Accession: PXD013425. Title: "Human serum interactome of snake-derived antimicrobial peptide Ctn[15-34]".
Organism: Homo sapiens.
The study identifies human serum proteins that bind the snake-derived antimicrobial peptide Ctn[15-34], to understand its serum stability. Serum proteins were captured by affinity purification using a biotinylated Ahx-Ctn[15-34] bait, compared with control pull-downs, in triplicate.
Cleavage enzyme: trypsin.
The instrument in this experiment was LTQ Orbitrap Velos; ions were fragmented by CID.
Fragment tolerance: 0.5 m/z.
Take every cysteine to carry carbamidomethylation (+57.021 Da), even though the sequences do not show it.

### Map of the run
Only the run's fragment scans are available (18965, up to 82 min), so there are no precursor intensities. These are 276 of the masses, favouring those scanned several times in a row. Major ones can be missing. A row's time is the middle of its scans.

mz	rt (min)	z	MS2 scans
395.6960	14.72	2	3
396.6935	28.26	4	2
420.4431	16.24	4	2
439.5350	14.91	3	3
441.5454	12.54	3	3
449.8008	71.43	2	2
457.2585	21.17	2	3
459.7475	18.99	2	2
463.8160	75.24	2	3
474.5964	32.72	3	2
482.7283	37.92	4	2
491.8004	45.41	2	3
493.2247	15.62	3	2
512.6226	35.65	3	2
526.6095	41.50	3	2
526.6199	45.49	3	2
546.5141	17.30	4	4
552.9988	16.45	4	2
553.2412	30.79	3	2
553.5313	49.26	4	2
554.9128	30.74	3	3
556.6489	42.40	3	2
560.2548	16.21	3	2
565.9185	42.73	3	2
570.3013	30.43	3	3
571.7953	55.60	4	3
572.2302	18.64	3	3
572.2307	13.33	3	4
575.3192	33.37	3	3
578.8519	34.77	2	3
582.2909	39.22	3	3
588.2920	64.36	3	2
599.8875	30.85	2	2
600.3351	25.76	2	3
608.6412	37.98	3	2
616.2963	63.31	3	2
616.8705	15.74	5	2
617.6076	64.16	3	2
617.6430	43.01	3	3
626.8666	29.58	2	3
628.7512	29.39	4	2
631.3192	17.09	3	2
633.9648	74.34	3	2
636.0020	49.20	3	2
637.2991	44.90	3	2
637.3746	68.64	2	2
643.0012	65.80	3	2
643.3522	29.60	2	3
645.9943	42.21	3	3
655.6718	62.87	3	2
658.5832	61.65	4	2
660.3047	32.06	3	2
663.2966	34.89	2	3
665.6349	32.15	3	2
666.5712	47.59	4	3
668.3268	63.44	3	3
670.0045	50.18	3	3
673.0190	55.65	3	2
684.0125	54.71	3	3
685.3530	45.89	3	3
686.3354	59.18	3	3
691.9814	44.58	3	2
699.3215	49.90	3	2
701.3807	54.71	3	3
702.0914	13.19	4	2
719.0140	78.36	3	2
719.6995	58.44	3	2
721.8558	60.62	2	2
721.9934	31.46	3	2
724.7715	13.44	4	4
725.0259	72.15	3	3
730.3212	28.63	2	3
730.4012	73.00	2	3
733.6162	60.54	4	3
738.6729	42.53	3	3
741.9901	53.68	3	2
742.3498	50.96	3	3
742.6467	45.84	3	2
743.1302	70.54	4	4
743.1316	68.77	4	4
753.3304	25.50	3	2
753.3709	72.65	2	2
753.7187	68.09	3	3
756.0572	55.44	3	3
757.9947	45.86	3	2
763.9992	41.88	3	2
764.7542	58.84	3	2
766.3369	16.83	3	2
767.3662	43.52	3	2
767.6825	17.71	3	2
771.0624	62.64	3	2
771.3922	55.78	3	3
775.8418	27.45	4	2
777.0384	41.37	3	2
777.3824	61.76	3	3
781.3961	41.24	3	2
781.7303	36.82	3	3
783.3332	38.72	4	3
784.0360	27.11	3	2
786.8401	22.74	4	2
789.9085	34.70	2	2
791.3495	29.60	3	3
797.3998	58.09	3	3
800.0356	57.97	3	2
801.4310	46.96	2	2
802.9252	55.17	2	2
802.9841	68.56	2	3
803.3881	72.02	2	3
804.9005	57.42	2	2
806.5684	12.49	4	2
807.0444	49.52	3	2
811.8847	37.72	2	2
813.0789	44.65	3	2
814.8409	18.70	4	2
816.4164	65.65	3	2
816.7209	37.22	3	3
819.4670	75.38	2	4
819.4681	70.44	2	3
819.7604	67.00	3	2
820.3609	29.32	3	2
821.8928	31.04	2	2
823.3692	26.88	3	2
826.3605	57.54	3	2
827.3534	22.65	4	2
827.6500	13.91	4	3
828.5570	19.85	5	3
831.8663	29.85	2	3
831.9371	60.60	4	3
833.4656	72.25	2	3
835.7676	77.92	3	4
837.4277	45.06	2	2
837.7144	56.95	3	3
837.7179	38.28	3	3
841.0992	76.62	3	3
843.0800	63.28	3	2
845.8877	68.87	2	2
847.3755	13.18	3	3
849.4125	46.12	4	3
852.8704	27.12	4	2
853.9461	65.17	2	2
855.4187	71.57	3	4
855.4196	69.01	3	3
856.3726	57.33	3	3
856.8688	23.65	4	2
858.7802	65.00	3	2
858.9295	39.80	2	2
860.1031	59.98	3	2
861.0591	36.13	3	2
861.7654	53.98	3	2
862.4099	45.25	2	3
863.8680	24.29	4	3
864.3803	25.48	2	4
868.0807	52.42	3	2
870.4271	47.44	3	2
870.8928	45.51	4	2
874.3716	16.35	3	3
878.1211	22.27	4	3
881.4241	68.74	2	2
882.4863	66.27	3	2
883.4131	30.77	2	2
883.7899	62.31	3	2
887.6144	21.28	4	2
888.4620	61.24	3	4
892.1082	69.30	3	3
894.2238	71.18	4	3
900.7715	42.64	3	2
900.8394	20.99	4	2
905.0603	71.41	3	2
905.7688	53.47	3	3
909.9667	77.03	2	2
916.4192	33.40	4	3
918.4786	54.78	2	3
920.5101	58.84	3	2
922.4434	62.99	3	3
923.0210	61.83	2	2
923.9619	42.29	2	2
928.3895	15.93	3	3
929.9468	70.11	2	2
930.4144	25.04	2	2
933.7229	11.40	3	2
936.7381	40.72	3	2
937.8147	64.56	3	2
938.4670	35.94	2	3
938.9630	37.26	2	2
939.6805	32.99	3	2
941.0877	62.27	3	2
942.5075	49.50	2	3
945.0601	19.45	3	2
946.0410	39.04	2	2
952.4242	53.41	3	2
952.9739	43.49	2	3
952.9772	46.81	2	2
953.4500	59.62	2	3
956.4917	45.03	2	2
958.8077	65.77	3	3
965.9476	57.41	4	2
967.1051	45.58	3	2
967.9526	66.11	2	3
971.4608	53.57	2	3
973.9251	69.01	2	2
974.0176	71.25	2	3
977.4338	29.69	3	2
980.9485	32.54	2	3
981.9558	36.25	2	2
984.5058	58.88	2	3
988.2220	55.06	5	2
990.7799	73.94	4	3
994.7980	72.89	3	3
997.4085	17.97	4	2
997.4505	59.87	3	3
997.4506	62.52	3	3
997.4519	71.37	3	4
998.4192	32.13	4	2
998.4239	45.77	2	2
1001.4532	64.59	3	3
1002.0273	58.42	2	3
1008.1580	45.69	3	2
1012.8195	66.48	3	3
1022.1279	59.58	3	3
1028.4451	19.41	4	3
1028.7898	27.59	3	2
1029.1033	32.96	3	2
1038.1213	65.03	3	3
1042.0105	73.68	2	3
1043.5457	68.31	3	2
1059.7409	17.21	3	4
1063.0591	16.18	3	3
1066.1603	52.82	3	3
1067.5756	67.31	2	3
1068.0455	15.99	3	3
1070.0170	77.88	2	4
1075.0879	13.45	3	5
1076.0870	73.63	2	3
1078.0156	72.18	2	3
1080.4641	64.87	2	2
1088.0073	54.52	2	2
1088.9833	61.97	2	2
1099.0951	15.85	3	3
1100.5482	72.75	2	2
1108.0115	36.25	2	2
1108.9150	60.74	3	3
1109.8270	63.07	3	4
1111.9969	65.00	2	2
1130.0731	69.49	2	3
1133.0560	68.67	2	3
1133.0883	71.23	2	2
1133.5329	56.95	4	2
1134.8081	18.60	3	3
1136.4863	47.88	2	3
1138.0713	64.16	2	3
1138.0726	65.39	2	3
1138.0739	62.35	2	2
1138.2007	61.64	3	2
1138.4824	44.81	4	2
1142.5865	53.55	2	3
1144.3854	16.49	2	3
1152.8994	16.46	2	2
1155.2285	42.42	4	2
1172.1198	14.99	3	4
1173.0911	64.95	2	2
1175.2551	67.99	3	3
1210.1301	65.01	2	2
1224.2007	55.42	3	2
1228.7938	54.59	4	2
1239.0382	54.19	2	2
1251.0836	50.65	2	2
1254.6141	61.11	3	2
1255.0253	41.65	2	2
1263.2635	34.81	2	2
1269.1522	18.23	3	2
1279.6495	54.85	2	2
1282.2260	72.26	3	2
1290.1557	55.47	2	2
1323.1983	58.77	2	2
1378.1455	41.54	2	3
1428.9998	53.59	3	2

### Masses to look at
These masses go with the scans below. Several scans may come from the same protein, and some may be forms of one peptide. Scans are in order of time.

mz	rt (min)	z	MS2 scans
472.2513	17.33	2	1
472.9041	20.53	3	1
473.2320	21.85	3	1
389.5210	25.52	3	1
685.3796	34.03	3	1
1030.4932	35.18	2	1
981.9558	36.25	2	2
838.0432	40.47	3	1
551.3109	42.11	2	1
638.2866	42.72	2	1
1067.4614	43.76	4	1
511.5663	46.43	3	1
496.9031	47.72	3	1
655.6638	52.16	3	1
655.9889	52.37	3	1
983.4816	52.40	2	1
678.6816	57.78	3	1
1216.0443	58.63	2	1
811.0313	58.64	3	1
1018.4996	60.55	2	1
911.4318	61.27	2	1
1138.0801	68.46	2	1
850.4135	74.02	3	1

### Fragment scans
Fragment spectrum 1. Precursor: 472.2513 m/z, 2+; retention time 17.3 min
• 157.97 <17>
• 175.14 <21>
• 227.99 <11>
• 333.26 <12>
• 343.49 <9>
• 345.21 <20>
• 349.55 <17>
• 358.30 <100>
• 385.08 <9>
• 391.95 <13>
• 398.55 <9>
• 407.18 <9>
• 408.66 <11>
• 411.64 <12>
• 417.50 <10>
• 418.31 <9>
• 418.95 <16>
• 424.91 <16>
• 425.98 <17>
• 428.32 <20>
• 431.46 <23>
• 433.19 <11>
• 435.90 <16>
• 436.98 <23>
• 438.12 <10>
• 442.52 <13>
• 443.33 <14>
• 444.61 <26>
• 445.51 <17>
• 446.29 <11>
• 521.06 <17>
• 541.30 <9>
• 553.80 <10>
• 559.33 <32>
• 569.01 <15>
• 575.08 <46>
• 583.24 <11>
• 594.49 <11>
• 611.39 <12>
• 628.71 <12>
Peak labels: 358.30 [y6++], 559.33 [y5], 175.14 [y1], 611.39 [b5], 333.26 [y3]
Candidate peptides: {"IDRPEASR": "highly likely, 95%"}

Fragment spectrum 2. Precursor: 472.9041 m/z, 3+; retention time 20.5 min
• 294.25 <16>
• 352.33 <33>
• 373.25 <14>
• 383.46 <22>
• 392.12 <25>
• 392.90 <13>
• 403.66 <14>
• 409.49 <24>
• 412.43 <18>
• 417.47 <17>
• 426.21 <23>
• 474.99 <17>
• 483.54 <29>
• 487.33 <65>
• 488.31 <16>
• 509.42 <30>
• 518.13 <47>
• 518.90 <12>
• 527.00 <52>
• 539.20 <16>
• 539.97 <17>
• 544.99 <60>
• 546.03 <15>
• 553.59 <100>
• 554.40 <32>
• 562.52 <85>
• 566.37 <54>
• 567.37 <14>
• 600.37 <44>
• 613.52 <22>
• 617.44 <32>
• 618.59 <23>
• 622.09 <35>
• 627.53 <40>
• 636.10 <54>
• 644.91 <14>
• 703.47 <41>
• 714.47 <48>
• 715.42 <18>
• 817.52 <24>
Peak labels: 562.52 [b10++], 487.33 [b4], 566.37 [y5], 636.10 [b11++], 527.00 [b9++], 714.47 [b6], 600.37 [b5], 703.47 [y6], 352.33 [y6++], 483.54 [b8++], 392.12 [y10+++], 409.49 [y7++], 817.52 [y7], 426.21 [b7++], 715.42 [b6 13C], 417.47 [b7-H2O++], 294.25 [y2], 488.31 [b4 13C], 373.25 [b3], 567.37 [y5 13C]
Candidate peptides: {"RSENINHNSAFK": "almost certain, 99%"}

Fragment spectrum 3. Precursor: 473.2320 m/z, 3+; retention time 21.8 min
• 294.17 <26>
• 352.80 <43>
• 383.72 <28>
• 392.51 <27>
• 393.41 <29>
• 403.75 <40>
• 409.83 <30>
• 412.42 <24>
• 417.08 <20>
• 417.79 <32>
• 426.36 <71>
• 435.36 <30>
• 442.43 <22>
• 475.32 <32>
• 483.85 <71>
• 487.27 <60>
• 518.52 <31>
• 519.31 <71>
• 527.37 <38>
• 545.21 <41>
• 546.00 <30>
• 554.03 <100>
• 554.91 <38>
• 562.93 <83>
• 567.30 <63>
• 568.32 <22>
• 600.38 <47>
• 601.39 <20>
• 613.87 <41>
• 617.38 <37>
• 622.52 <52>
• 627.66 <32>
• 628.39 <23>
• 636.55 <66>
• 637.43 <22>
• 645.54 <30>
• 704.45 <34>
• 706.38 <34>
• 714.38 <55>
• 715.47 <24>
Against scan 2, this peptide measures about 0.98 Da heavier. Recurring here: scan 2's b8++, b9++, b10++, b11++, y2, y6++, y7++ and y10+++.
Peak labels: 562.93 [b10++], 483.85 [b8++], 426.36 [b7++], 636.55 [b11++], 567.30 [y5], 487.27 [b4], 714.38 [b6], 600.38 [b5], 352.80 [y6++], 527.37 [b9++], 704.45 [y6], 409.83 [y7++], 392.51 [y10+++], 294.17 [y2], 715.47 [b6 13C], 568.32 [y5 13C], 601.39 [b5 13C]
Candidate peptides: {"RSENINHN(+0.98)SAFK": "almost certain, 98%"}

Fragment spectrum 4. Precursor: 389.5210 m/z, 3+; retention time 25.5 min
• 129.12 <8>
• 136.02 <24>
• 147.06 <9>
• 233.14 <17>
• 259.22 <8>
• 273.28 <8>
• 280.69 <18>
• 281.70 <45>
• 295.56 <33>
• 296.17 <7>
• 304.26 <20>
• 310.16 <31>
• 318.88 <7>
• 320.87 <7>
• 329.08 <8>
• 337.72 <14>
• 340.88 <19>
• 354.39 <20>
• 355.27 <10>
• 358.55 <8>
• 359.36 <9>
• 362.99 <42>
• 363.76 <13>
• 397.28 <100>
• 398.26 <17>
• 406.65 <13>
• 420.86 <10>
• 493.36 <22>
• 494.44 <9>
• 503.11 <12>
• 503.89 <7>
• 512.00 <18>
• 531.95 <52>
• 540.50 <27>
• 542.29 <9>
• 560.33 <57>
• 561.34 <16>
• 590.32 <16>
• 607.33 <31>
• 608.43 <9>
Peak labels: 397.28 [y3], 560.33 [y4], 310.16 [y2], 607.33 [b6], 540.50 [y9++], 136.02 [imm. Y], 493.36 [b5], 304.26 [b6++], 280.69 [y4++], 512.00 [y8++], 398.26 [y3 13C], 561.34 [y4 13C], 337.72 [y5++], 494.44 [b5 13C], 608.43 [b6 13C], 147.06 [y1], 542.29 [y4-H2O], 273.28 [b3], 129.12 [y1-H2O]
Candidate peptides: {"SGKGYNYSYK": "almost certain, 99%"}

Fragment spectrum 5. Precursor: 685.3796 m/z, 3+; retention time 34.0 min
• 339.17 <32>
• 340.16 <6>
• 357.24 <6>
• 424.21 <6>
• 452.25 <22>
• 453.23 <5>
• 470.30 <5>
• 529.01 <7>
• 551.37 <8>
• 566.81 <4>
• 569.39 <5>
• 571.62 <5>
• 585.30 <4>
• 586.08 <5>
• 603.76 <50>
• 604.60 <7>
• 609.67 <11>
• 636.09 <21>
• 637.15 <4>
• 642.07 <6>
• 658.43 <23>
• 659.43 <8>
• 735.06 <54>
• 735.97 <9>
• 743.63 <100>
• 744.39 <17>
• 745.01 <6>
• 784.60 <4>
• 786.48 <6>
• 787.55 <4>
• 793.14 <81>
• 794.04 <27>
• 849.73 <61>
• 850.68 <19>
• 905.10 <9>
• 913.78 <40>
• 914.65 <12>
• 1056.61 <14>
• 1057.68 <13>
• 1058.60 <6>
Peak labels: 743.63 [y14++], 793.14 [y15++], 849.73 [y16++], 913.78 [y17++], 658.43 [y6], 452.25 [b4-H2O], 636.09 [y12++], 609.67 [y17+++], 659.43 [y6 13C], 551.37 [b5-H2O], 786.48 [y7], 569.39 [b5], 470.30 [b4], 787.55 [y7 13C]
Candidate peptides: {"EVQLVQSGAEVKKPGESLR": "almost certain, 99%"}

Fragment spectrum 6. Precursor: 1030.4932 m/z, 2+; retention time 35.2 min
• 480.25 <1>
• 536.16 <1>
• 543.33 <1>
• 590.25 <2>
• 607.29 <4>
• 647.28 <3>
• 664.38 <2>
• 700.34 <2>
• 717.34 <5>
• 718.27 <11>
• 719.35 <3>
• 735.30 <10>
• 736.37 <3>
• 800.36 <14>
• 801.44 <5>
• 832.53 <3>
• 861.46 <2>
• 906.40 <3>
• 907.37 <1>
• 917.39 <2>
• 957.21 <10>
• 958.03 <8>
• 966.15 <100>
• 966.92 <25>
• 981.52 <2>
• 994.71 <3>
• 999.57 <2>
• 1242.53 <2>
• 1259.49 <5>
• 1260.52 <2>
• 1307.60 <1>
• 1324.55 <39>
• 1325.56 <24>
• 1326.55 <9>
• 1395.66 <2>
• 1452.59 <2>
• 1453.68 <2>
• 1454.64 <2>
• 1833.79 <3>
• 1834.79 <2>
Peak labels: 800.36 [y9], 735.30 [y19++], 801.44 [y9 13C], 1259.49 [b17], 832.53 [b11], 647.28 [b8], 1260.52 [b17 13C], 1452.59 [y19-NH3], 861.46 [a12], 590.25 [b7], 1453.68 [y19-NH3 13C], 1242.53 [b17-NH3]
Candidate peptides: {"M(+15.99)AGSGGLGGGAGGGQGAGAGQGAALR at M+1": "about even, 60%"}

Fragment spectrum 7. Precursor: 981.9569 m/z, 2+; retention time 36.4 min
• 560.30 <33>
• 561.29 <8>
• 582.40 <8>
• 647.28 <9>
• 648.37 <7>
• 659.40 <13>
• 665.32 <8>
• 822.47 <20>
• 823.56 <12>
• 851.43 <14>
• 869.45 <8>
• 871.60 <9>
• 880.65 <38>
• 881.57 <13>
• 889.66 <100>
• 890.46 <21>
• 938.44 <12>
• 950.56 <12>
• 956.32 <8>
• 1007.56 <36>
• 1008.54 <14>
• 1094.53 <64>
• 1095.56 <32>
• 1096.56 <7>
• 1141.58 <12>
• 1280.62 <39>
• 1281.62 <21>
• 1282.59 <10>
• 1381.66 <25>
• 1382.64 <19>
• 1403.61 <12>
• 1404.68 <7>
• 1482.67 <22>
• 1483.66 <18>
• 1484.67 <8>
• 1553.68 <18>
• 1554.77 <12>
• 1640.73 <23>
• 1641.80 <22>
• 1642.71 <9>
Peak labels: 889.66 [y17++], 1094.53 [y11], 1280.62 [y12], 880.65 [y17-H2O++], 1007.56 [y10], 560.30 [y6], 1095.56 [y11 13C], 1381.66 [y13], 1640.73 [y16], 1482.67 [y14], 1641.80 [y16 13C], 1281.62 [y12 13C], 822.47 [y8], 1382.64 [y13 13C], 1483.66 [y14 13C], 1553.68 [y15], 851.43 [b8-H2O], 1008.54 [y10 13C], 659.40 [y7], 823.56 [y8 13C], 1403.61 [b13], 1554.77 [y15 13C], 938.44 [b9-H2O], 950.56 [y9], 1141.58 [b11], 561.29 [y6 13C], 869.45 [b8], 956.32 [b9], 665.32 [b7-H2O], 582.40 [b6], 1404.68 [b13 13C]
Candidate peptides: {"NAHSATTWSGQYVGGAEAR": "almost certain, 99%"}

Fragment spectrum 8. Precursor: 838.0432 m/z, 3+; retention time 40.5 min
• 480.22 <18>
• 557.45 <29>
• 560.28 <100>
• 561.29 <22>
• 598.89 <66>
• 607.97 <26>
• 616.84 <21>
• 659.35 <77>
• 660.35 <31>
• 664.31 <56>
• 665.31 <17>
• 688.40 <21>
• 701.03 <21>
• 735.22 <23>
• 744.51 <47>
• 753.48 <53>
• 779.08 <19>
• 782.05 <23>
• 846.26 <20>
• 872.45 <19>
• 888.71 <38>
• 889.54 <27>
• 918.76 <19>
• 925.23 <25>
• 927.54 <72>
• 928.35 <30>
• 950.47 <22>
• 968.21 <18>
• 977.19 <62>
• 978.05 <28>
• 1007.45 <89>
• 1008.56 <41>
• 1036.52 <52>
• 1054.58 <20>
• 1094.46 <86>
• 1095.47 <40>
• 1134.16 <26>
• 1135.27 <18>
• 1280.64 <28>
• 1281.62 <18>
Peak labels: 560.28 [y6], 1007.45 [y10], 1094.46 [y11], 659.35 [y7], 927.54 [b16++], 977.19 [b17++], 664.31 [b5], 753.48 [b13++], 744.51 [b13-H2O++], 1008.56 [y10 13C], 1095.47 [y11 13C], 660.35 [y7 13C], 1280.64 [y12], 1134.16 [b21++], 607.97 [b11-H2O++], 925.23 [y18++], 735.22 [b6], 782.05 [b14++], 561.29 [y6 13C], 950.47 [y9], 616.84 [b11++], 701.03 [b12-H2O++], 846.26 [b15++], 872.45 [b7], 1281.62 [y12 13C], 480.22 [b8++], 665.31 [b5 13C]
Candidate peptides: {"NN(+0.98)YRN(+0.98)AHSATTWSGQYVGGAEAR": "about even, 50%", "N(+0.98)NYRN(+0.98)AHSATTWSGQYVGGAEAR": "less likely, 25%", "N(+0.98)N(+0.98)YRNAHSATTWSGQYVGGAEAR": "less likely, 20%"}
Too few site-determining ions to place the modification firmly.

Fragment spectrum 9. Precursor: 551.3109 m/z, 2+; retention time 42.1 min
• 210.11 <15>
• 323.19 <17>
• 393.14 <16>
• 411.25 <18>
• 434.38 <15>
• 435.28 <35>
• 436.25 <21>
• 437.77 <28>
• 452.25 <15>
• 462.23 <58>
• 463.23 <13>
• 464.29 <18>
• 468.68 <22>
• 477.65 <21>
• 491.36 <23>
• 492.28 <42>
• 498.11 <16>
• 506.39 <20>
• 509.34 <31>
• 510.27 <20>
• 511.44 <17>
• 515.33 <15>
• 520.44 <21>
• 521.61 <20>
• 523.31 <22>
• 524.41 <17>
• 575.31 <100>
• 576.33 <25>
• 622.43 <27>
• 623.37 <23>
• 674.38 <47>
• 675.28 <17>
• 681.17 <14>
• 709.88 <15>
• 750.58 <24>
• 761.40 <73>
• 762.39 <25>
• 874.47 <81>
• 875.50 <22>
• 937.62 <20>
Peak labels: 575.31 [y5], 874.47 [y8], 761.40 [y7], 462.23 [y4], 674.38 [y6], 509.34 [b5-H2O], 437.77 [y8++], 622.43 [b6-H2O], 762.39 [y7 13C], 576.33 [y5 13C], 750.58 [b7-H2O], 875.50 [y8 13C], 937.62 [b9-NH3], 411.25 [b4-NH3], 323.19 [b3-H2O], 675.28 [y6 13C], 210.11 [b2-H2O], 463.23 [y4 13C]
Candidate peptides: {"QVLSVLKGEE": "almost certain, 99%"}

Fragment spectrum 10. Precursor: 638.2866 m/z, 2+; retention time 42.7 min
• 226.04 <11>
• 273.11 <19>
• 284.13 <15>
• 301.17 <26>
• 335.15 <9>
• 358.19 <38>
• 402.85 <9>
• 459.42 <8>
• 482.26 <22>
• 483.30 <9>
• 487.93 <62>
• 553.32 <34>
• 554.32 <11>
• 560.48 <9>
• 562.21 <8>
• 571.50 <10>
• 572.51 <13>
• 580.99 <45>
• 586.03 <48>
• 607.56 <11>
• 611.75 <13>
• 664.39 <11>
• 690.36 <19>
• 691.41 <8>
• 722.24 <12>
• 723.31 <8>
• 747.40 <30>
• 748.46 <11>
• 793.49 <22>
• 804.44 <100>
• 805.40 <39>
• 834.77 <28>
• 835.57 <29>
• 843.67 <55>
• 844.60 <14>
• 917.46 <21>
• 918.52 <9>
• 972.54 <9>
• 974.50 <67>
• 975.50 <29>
Peak labels: 804.44 [y7], 974.50 [y9], 487.93 [y9++], 580.99 [y10++], 805.40 [y7 13C], 358.19 [b3], 553.32 [y4], 747.40 [y6], 975.50 [y9 13C], 301.17 [b2], 482.26 [y3], 793.49 [b8], 917.46 [y8], 273.11 [a2], 690.36 [y5], 284.13 [b2-NH3], 722.24 [b7], 554.32 [y4 13C], 748.46 [y6 13C], 918.52 [y8 13C], 402.85 [y7++], 483.30 [y3 13C], 335.15 [y2], 691.41 [y5 13C], 459.42 [y8++]
Candidate peptides: {"NWGLGGHAFCR at M+1": "about even, 40%", "N(+0.98)WGLGGHAFCR": "less likely, 25%"}
Deamidation and a 13C precursor both add about 1 Da.

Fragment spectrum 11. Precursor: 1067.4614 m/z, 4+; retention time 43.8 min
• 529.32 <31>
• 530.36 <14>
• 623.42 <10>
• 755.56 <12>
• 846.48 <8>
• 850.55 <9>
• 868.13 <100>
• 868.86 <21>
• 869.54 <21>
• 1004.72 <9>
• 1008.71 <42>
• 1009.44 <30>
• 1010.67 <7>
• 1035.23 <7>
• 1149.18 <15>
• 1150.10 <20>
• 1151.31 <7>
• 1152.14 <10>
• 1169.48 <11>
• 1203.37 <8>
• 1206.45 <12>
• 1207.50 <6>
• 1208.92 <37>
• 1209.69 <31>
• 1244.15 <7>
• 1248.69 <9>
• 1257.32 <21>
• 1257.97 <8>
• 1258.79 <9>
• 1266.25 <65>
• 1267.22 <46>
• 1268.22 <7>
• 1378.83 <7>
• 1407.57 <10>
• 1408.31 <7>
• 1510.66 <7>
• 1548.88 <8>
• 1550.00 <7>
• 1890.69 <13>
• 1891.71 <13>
Peak labels: 868.13 [y14++], 1266.25 [b22++], 1208.92 [b21++], 529.32 [y4], 1009.44 [y8], 869.54 [y21+++], 530.36 [y4 13C], 755.56 [y12++], 1169.48 [y9], 1152.14 [b20++], 623.42 [b6-H2O], 1407.57 [b25++], 1548.88 [b27++], 1257.97 [b22-NH3++ or b22-H2O++], 846.48 [y7], 1378.83 [b24++]
Candidate peptides: {"FSPATHPSEGLEEN(+0.98)YCRNPDNDPQGPWCYTTDPEKR at M+1": "about even, 45%", "FSPATHPSEGLEENYCRN(+0.98)PDNDPQGPWCYTTDPEKR at M+1": "about even, 40%"}

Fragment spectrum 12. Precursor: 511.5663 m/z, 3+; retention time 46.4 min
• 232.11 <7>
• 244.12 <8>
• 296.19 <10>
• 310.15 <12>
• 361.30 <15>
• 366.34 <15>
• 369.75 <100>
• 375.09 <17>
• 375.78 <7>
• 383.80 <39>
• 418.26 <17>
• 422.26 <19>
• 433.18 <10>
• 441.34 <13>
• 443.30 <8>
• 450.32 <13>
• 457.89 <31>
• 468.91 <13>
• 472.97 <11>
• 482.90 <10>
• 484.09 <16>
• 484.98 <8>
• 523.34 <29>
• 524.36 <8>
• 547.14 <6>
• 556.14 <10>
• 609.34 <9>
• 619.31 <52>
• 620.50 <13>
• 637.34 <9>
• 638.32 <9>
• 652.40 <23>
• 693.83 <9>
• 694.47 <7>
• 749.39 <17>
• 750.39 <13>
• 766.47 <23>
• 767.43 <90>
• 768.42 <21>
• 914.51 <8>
Peak labels: 767.43 [y6], 619.31 [b4], 383.80 [b5++], 457.89 [y7++], 523.34 [y4], 652.40 [y5], 766.47 [b5], 768.42 [y6 13C], 422.26 [y3], 749.39 [y6-H2O or b5-NH3], 620.50 [b4 13C], 441.34 [b6++], 310.15 [b4++], 556.14 [b8++], 433.18 [b3], 693.83 [b10++ or y10++], 524.36 [y4 13C], 914.51 [y7]
Candidate peptides: {"M(+15.99)REWFS(+27.99)ETFQK": "highly likely, 90%"}

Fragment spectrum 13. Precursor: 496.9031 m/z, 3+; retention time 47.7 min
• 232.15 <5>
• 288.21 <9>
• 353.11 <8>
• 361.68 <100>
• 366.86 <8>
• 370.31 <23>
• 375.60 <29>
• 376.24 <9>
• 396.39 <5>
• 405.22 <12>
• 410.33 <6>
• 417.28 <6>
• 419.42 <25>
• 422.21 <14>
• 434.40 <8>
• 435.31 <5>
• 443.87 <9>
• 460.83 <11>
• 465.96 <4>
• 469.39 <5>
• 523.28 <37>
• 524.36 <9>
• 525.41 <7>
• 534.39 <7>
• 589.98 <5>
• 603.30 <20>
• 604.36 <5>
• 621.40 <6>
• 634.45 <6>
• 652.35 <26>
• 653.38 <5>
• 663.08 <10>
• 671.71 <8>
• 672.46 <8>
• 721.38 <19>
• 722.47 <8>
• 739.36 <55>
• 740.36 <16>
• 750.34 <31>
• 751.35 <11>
Against scan 12, this peptide measures about 43.99 Da lighter. The peaks in common include scan 12's y3, y4 and y5. Shifted by that mass, divided by the ion's charge: scan 12's b6++ to 419.42, b8++ to 534.39.
Peak labels: 361.68 [y6-H2O++ or y6-NH3++], 739.36 [y6], 523.28 [y4], 750.34 [b5], 375.60 [b5++], 652.35 [y5], 419.42 [b6++], 370.31 [y6++], 603.30 [b4], 721.38 [y6-H2O], 740.36 [y6 13C], 422.21 [y3], 405.22 [y3-NH3], 751.35 [b5 13C], 288.21 [b2], 524.36 [y4 13C], 443.87 [y7++], 671.71 [b10++], 722.47 [y6-H2O 13C], 534.39 [b8++], 417.28 [b3], 653.38 [y5 13C], 604.36 [b4 13C]
Candidate peptides: {"MREWFSETFQK": "almost certain, 99%"}

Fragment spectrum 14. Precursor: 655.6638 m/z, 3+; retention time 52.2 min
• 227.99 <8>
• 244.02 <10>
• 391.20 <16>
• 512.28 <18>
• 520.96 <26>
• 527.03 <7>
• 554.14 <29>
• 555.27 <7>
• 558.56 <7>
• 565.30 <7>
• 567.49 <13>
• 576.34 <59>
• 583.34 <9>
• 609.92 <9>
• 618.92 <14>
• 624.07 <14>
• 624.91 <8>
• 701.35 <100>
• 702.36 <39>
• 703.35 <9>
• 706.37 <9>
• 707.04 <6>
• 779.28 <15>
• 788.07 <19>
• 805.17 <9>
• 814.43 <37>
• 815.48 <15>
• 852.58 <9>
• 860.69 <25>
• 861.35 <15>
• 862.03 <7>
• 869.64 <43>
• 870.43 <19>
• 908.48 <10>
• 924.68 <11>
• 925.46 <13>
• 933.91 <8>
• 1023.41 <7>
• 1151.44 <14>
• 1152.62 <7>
Peak labels: 701.35 [y5], 576.34 [b10++], 869.64 [y14++], 702.36 [y5 13C], 814.43 [y6], 554.14 [y4], 788.07 [b13++], 512.28 [b9++], 391.20 [y3], 779.28 [b7], 815.48 [y6 13C], 861.35 [b14++], 1151.44 [b10], 567.49 [b10-H2O++], 925.46 [y7-NH3], 244.02 [y2], 908.48 [b8], 852.58 [b14-H2O++], 805.17 [y13++], 706.37 [b12++], 933.91 [y15++], 227.99 [b2], 1152.62 [b10 13C], 565.30 [b5], 1023.41 [b9], 555.27 [y4 13C]
Candidate peptides: {"VQEAHLTEDQIFYFPK": "almost certain, 99%"}

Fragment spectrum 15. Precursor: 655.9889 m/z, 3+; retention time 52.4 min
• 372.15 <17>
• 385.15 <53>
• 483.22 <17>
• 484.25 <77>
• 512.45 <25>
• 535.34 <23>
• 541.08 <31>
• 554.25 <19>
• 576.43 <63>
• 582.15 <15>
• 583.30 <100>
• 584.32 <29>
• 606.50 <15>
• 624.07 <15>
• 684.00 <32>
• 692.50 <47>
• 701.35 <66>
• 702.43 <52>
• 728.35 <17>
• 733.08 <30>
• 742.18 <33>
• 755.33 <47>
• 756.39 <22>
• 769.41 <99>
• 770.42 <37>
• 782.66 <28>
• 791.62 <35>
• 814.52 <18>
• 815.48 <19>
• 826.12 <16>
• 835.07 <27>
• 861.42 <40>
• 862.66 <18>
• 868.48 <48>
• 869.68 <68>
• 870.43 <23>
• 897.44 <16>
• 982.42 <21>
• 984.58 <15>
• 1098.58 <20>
Peak labels: 769.41 [y12++], 869.68 [y14++], 701.35 [y5], 554.25 [y4], 814.52 [y6]
Candidate peptides: {"VQ(+0.98)EAHLTEDQIFYFPK": "less likely, 30%", "VQEAHLTEDQIFYFPK at M+1": "less likely, 15%", "VQEAHLTEDQ(+0.98)IFYFPK": "less likely, 5%"}

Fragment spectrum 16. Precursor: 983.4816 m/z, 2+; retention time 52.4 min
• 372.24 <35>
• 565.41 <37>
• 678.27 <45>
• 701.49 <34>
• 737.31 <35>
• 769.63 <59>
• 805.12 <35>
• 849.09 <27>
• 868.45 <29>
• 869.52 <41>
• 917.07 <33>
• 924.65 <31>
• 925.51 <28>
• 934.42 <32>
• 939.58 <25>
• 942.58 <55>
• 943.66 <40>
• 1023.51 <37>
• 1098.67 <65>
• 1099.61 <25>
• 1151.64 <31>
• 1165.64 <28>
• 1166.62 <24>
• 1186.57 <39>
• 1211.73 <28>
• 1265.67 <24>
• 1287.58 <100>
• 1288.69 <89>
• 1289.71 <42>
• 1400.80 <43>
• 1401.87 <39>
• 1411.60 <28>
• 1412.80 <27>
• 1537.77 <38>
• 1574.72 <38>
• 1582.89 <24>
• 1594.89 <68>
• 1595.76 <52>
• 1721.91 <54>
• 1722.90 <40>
Peak labels: 1287.58 [y10], 1288.69 [y10 13C], 769.63 [y12++], 942.58 [y7], 1721.91 [b14], 678.27 [b6], 1400.80 [y11], 869.52 [y14++], 1722.90 [b14 13C], 943.66 [y7 13C], 1401.87 [y11 13C], 1186.57 [y9], 1537.77 [y12], 1574.72 [b13], 565.41 [b5], 1023.51 [b9], 805.12 [y13++], 701.49 [y5], 924.65 [y7-H2O or y15-H2O++], 1151.64 [b10], 1411.60 [b12]
Candidate peptides: {"VQEAHLTEDQIFYFPK at M+1": "highly likely, 85%"}

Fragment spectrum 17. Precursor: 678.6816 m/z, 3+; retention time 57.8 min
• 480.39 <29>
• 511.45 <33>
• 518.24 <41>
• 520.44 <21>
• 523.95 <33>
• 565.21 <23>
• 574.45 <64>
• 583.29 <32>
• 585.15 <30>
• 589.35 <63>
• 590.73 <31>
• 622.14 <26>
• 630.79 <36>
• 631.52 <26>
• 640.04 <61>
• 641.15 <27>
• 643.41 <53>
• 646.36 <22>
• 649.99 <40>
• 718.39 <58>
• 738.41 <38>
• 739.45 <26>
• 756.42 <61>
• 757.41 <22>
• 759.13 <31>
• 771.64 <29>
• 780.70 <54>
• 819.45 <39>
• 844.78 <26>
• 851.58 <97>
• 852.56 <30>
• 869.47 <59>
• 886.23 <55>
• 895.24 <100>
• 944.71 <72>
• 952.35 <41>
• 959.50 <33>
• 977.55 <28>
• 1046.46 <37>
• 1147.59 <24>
Peak labels: 851.58 [b16++], 944.71 [b17++], 589.35 [y5], 640.04 [y12++], 756.42 [b6], 869.47 [b7], 718.39 [y6], 643.41 [b5], 518.24 [y4], 649.99 [b12-H2O++], 819.45 [y7], 738.41 [b6-H2O], 583.29 [y11++], 759.13 [b14++], 480.39 [y9-H2O++], 977.55 [y9], 1147.59 [y11-H2O], 757.41 [b6 13C], 520.44 [b9-H2O++]
Candidate peptides: {"INTQWLLTSGTTEANAWK": "highly likely, 90%"}

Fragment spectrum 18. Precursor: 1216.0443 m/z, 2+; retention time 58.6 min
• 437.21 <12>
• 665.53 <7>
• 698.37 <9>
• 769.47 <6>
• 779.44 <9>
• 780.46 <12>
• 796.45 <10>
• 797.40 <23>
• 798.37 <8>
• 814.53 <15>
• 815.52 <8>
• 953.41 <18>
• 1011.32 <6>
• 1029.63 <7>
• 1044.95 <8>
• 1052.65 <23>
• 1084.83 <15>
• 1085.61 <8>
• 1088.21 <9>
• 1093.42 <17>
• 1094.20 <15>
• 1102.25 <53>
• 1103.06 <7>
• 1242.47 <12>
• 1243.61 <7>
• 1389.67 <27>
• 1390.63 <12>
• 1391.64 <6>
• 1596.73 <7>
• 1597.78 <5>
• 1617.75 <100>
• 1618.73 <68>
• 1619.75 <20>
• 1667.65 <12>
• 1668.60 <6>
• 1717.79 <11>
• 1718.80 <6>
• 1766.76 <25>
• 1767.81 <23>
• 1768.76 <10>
Peak labels: 1617.75 [y14], 1618.73 [y14 13C], 1102.25 [b19++], 1766.76 [b16], 1767.81 [b16 13C], 797.40 [b7-NH3], 814.53 [b7], 1242.47 [b11-NH3], 1667.65 [b15], 796.45 [b7-H2O], 698.37 [b6-NH3], 815.52 [b7 13C], 798.37 [b7-NH3 13C], 1596.73 [b14], 665.53 [y5], 1243.61 [b11-NH3 13C], 1668.60 [b15 13C], 1597.78 [b14 13C]
Candidate peptides: {"NGQWNDVPCSTSHLAVCEFPI": "highly likely, 90%"}

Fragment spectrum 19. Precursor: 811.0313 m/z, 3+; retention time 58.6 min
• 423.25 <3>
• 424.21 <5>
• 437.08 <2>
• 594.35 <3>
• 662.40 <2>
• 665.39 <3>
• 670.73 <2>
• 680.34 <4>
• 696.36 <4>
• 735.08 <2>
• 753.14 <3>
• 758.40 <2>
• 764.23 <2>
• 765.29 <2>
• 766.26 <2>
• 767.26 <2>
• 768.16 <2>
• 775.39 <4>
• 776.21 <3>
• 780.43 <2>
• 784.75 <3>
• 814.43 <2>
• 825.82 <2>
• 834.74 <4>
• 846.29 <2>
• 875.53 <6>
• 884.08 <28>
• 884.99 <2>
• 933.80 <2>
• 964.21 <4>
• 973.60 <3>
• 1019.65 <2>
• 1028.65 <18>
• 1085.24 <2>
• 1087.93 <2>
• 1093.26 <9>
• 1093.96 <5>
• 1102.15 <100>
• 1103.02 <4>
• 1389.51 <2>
The same neutral mass as scan 18, in a different charge state and at about the same time. Shared peaks include that scan's b7, b19++ and y5.
Peak labels: 1102.15 [b19++], 884.08 [b16++], 1028.65 [b18++], 1093.26 [b19-H2O++], 665.39 [y5], 973.60 [y17++], 814.43 [b7], 764.23 [y6]
Candidate peptides: {"NGQWNDVPCSTSHLAVCEFPI": "highly likely, 90%"}

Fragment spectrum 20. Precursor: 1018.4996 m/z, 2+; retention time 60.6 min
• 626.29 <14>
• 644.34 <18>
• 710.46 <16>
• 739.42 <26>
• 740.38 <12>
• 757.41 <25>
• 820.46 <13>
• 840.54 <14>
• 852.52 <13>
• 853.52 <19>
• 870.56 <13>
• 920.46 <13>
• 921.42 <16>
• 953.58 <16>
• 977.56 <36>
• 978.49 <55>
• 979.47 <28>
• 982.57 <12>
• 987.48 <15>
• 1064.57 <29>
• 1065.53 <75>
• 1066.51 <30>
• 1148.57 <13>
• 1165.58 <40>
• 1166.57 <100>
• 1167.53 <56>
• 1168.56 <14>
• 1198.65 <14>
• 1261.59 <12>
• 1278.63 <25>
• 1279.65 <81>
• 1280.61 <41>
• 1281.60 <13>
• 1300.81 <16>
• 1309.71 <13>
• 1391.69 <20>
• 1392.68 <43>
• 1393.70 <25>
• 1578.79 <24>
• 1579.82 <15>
Peak labels: 1166.57 [y11], 1279.65 [y12], 1065.53 [y10], 1167.53 [y11 13C], 978.49 [y9], 1392.68 [y13], 1280.61 [y12 13C], 1066.51 [y10 13C], 979.47 [y9 13C], 739.42 [b6-H2O], 1393.70 [y13 13C], 757.41 [b6], 1578.79 [y14], 853.52 [b7-NH3], 644.34 [b5], 921.42 [y8], 953.58 [b8-H2O], 1579.82 [y14 13C], 1198.65 [b11-H2O], 626.29 [b5-H2O], 852.52 [b7-H2O], 1148.57 [y11-H2O], 820.46 [y7], 870.56 [b7], 1261.59 [y12-H2O]
Candidate peptides: {"IN(+0.98)TQWLLTSGTTEAN(+0.98)AWK": "more likely than not, 65%", "INTQ(+0.98)WLLTSGTTEAN(+0.98)AWK": "less likely, 30%"}
Too few site-determining ions to place the modification firmly.

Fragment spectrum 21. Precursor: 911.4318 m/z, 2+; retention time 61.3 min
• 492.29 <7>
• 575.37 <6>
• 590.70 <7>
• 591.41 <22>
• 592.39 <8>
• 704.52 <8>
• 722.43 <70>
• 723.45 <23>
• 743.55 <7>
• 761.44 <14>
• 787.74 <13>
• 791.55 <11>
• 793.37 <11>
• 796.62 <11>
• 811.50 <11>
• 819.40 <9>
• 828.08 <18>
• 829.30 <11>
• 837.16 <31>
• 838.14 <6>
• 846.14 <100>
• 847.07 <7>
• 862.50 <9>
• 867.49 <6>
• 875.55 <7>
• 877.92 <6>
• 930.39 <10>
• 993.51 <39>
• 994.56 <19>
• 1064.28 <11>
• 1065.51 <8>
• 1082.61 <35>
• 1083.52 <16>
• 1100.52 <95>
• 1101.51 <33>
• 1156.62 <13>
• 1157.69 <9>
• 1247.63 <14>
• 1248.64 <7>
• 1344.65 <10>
Peak labels: 1100.52 [b11], 722.43 [y6], 993.51 [y9], 1101.51 [b11 13C], 723.45 [y6 13C], 994.56 [y9 13C], 1247.63 [b12], 1156.62 [y10], 1344.65 [y12], 930.39 [b9], 1157.69 [y10 13C], 1248.64 [b12 13C], 875.55 [y8-NH3], 575.37 [y5]
Candidate peptides: {"STAAM(+15.99)STYTGIFTDQVL": "highly likely, 90%"}

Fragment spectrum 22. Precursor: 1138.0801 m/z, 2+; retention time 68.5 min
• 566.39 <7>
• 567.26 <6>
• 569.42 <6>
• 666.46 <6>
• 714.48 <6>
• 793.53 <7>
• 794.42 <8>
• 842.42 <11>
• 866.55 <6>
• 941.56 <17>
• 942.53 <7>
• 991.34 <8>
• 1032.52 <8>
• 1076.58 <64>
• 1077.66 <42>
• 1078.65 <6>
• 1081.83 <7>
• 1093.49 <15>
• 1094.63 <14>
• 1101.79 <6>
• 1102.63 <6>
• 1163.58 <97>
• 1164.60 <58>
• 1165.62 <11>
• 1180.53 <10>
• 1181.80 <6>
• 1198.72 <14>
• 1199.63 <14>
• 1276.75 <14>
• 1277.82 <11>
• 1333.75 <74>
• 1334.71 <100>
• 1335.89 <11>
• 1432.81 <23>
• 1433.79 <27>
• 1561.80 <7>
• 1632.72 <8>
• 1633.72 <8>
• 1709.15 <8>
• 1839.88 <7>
Peak labels: 1163.58 [y9], 1333.75 [y11], 1076.58 [y8], 1164.60 [y9 13C], 1077.66 [y8 13C], 1432.81 [y12], 941.56 [b9], 1093.49 [b11-H2O], 1276.75 [y10], 1198.72 [b12], 842.42 [b8], 1277.82 [y10 13C], 1180.53 [b12-H2O], 793.53 [y6], 942.53 [b9 13C], 1561.80 [y13], 566.39 [y4], 1839.88 [b17]
Candidate peptides: {"IVEGQDAEVGLSPWQVMLFR at M+1": "highly likely, 90%"}

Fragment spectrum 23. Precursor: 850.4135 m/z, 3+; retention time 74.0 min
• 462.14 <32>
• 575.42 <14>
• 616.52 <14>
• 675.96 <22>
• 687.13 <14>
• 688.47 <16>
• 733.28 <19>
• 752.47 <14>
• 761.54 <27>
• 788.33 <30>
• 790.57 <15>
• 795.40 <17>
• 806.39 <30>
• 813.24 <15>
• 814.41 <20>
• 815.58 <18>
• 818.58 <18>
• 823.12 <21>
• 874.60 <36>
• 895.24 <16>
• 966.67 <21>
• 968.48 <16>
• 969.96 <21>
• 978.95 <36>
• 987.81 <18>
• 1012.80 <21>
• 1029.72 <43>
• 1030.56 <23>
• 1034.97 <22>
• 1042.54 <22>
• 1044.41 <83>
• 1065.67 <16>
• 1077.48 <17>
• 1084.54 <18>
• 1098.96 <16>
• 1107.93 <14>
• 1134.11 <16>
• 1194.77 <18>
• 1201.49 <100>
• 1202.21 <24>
Relative to scan 9, the neutral mass is about 1447.61 Da heavier. Recurring here: that scan's y5, y7 and y8.
Peak labels: 1201.49 [b23++], 1044.41 [y19++ or b20++], 978.95 [b19-H2O++], 874.60 [y8], 462.14 [y4 or b5], 761.54 [y7], 733.28 [y13++], 818.58 [y15++], 1084.54 [b11], 795.40 [b8-H2O], 895.24 [b17++], 813.24 [b8], 575.42 [y5], 616.52 [b12++]
Candidate peptides: {"STAAMSTYTGIFTDQ(+0.98)VLSVLKGEE": "more likely than not, 80%"}

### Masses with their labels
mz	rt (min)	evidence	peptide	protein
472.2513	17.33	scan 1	IDRPEASR	VWF
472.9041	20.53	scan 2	RSENINHNSAFK	C6
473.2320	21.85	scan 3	RSENINHN(+0.98)SAFK	C6
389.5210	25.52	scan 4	SGKGYNYSYK	FCN2
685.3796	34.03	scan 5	EVQLVQSGAEVKKPGESLR	IGHV5-10-1
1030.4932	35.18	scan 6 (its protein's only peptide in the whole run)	M(+15.99)AGSGGLGGGAGGGQGAGAGQGAALR at M+1 (uncertain)	HS3ST6, if the peptide is right (rests on one peptide)
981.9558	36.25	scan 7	NAHSATTWSGQYVGGAEAR	Streptavidin (P22629) of Streptomyces avidinii, a contaminant
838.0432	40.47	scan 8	NN(+0.98)YRN(+0.98)AHSATTWSGQYVGGAEAR (site uncertain)	Streptavidin (P22629) of Streptomyces avidinii, a contaminant
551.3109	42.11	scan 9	QVLSVLKGEE	APOC2
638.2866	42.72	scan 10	NWGLGGHAFCR at M+1 (only a guess)	F12, if the peptide is right
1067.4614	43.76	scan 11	FSPATHPSEGLEEN(+0.98)YCRNPDNDPQGPWCYTTDPEKR at M+1 (uncertain)	PLG
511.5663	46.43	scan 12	M(+15.99)REWFS(+27.99)ETFQK	APOC1
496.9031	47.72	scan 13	MREWFSETFQK	APOC1
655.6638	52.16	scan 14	VQEAHLTEDQIFYFPK	C8G
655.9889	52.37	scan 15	VQ(+0.98)EAHLTEDQIFYFPK (only a guess)	C8G, if the peptide is right
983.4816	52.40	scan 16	VQEAHLTEDQIFYFPK at M+1	C8G
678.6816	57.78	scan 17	INTQWLLTSGTTEANAWK	Streptavidin (P22629) of Streptomyces avidinii, a contaminant
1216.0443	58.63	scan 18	NGQWNDVPCSTSHLAVCEFPI	MBL2
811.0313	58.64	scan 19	NGQWNDVPCSTSHLAVCEFPI	MBL2
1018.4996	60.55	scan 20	IN(+0.98)TQWLLTSGTTEAN(+0.98)AWK (site uncertain)	Streptavidin (P22629) of Streptomyces avidinii, a contaminant
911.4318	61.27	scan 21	STAAM(+15.99)STYTGIFTDQVL	APOC2
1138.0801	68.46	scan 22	IVEGQDAEVGLSPWQVMLFR at M+1	F2 of Bos taurus, a contaminant
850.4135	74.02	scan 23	STAAMSTYTGIFTDQ(+0.98)VLSVLKGEE (uncertain)	APOC2, if the peptide is right

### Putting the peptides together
- Scans 7, 8, 17 and 20: 3 peptides of Streptavidin (P22629, Streptomyces avidinii), a common contaminant. These scans cover residues 105-145 of its 183 residues.
- Scans 9 and 21: 2 peptides of Apolipoprotein C-II (APOC2, P02655). These scans cover residues 78-101 of its 101 residues. Scan 23 may belong here too.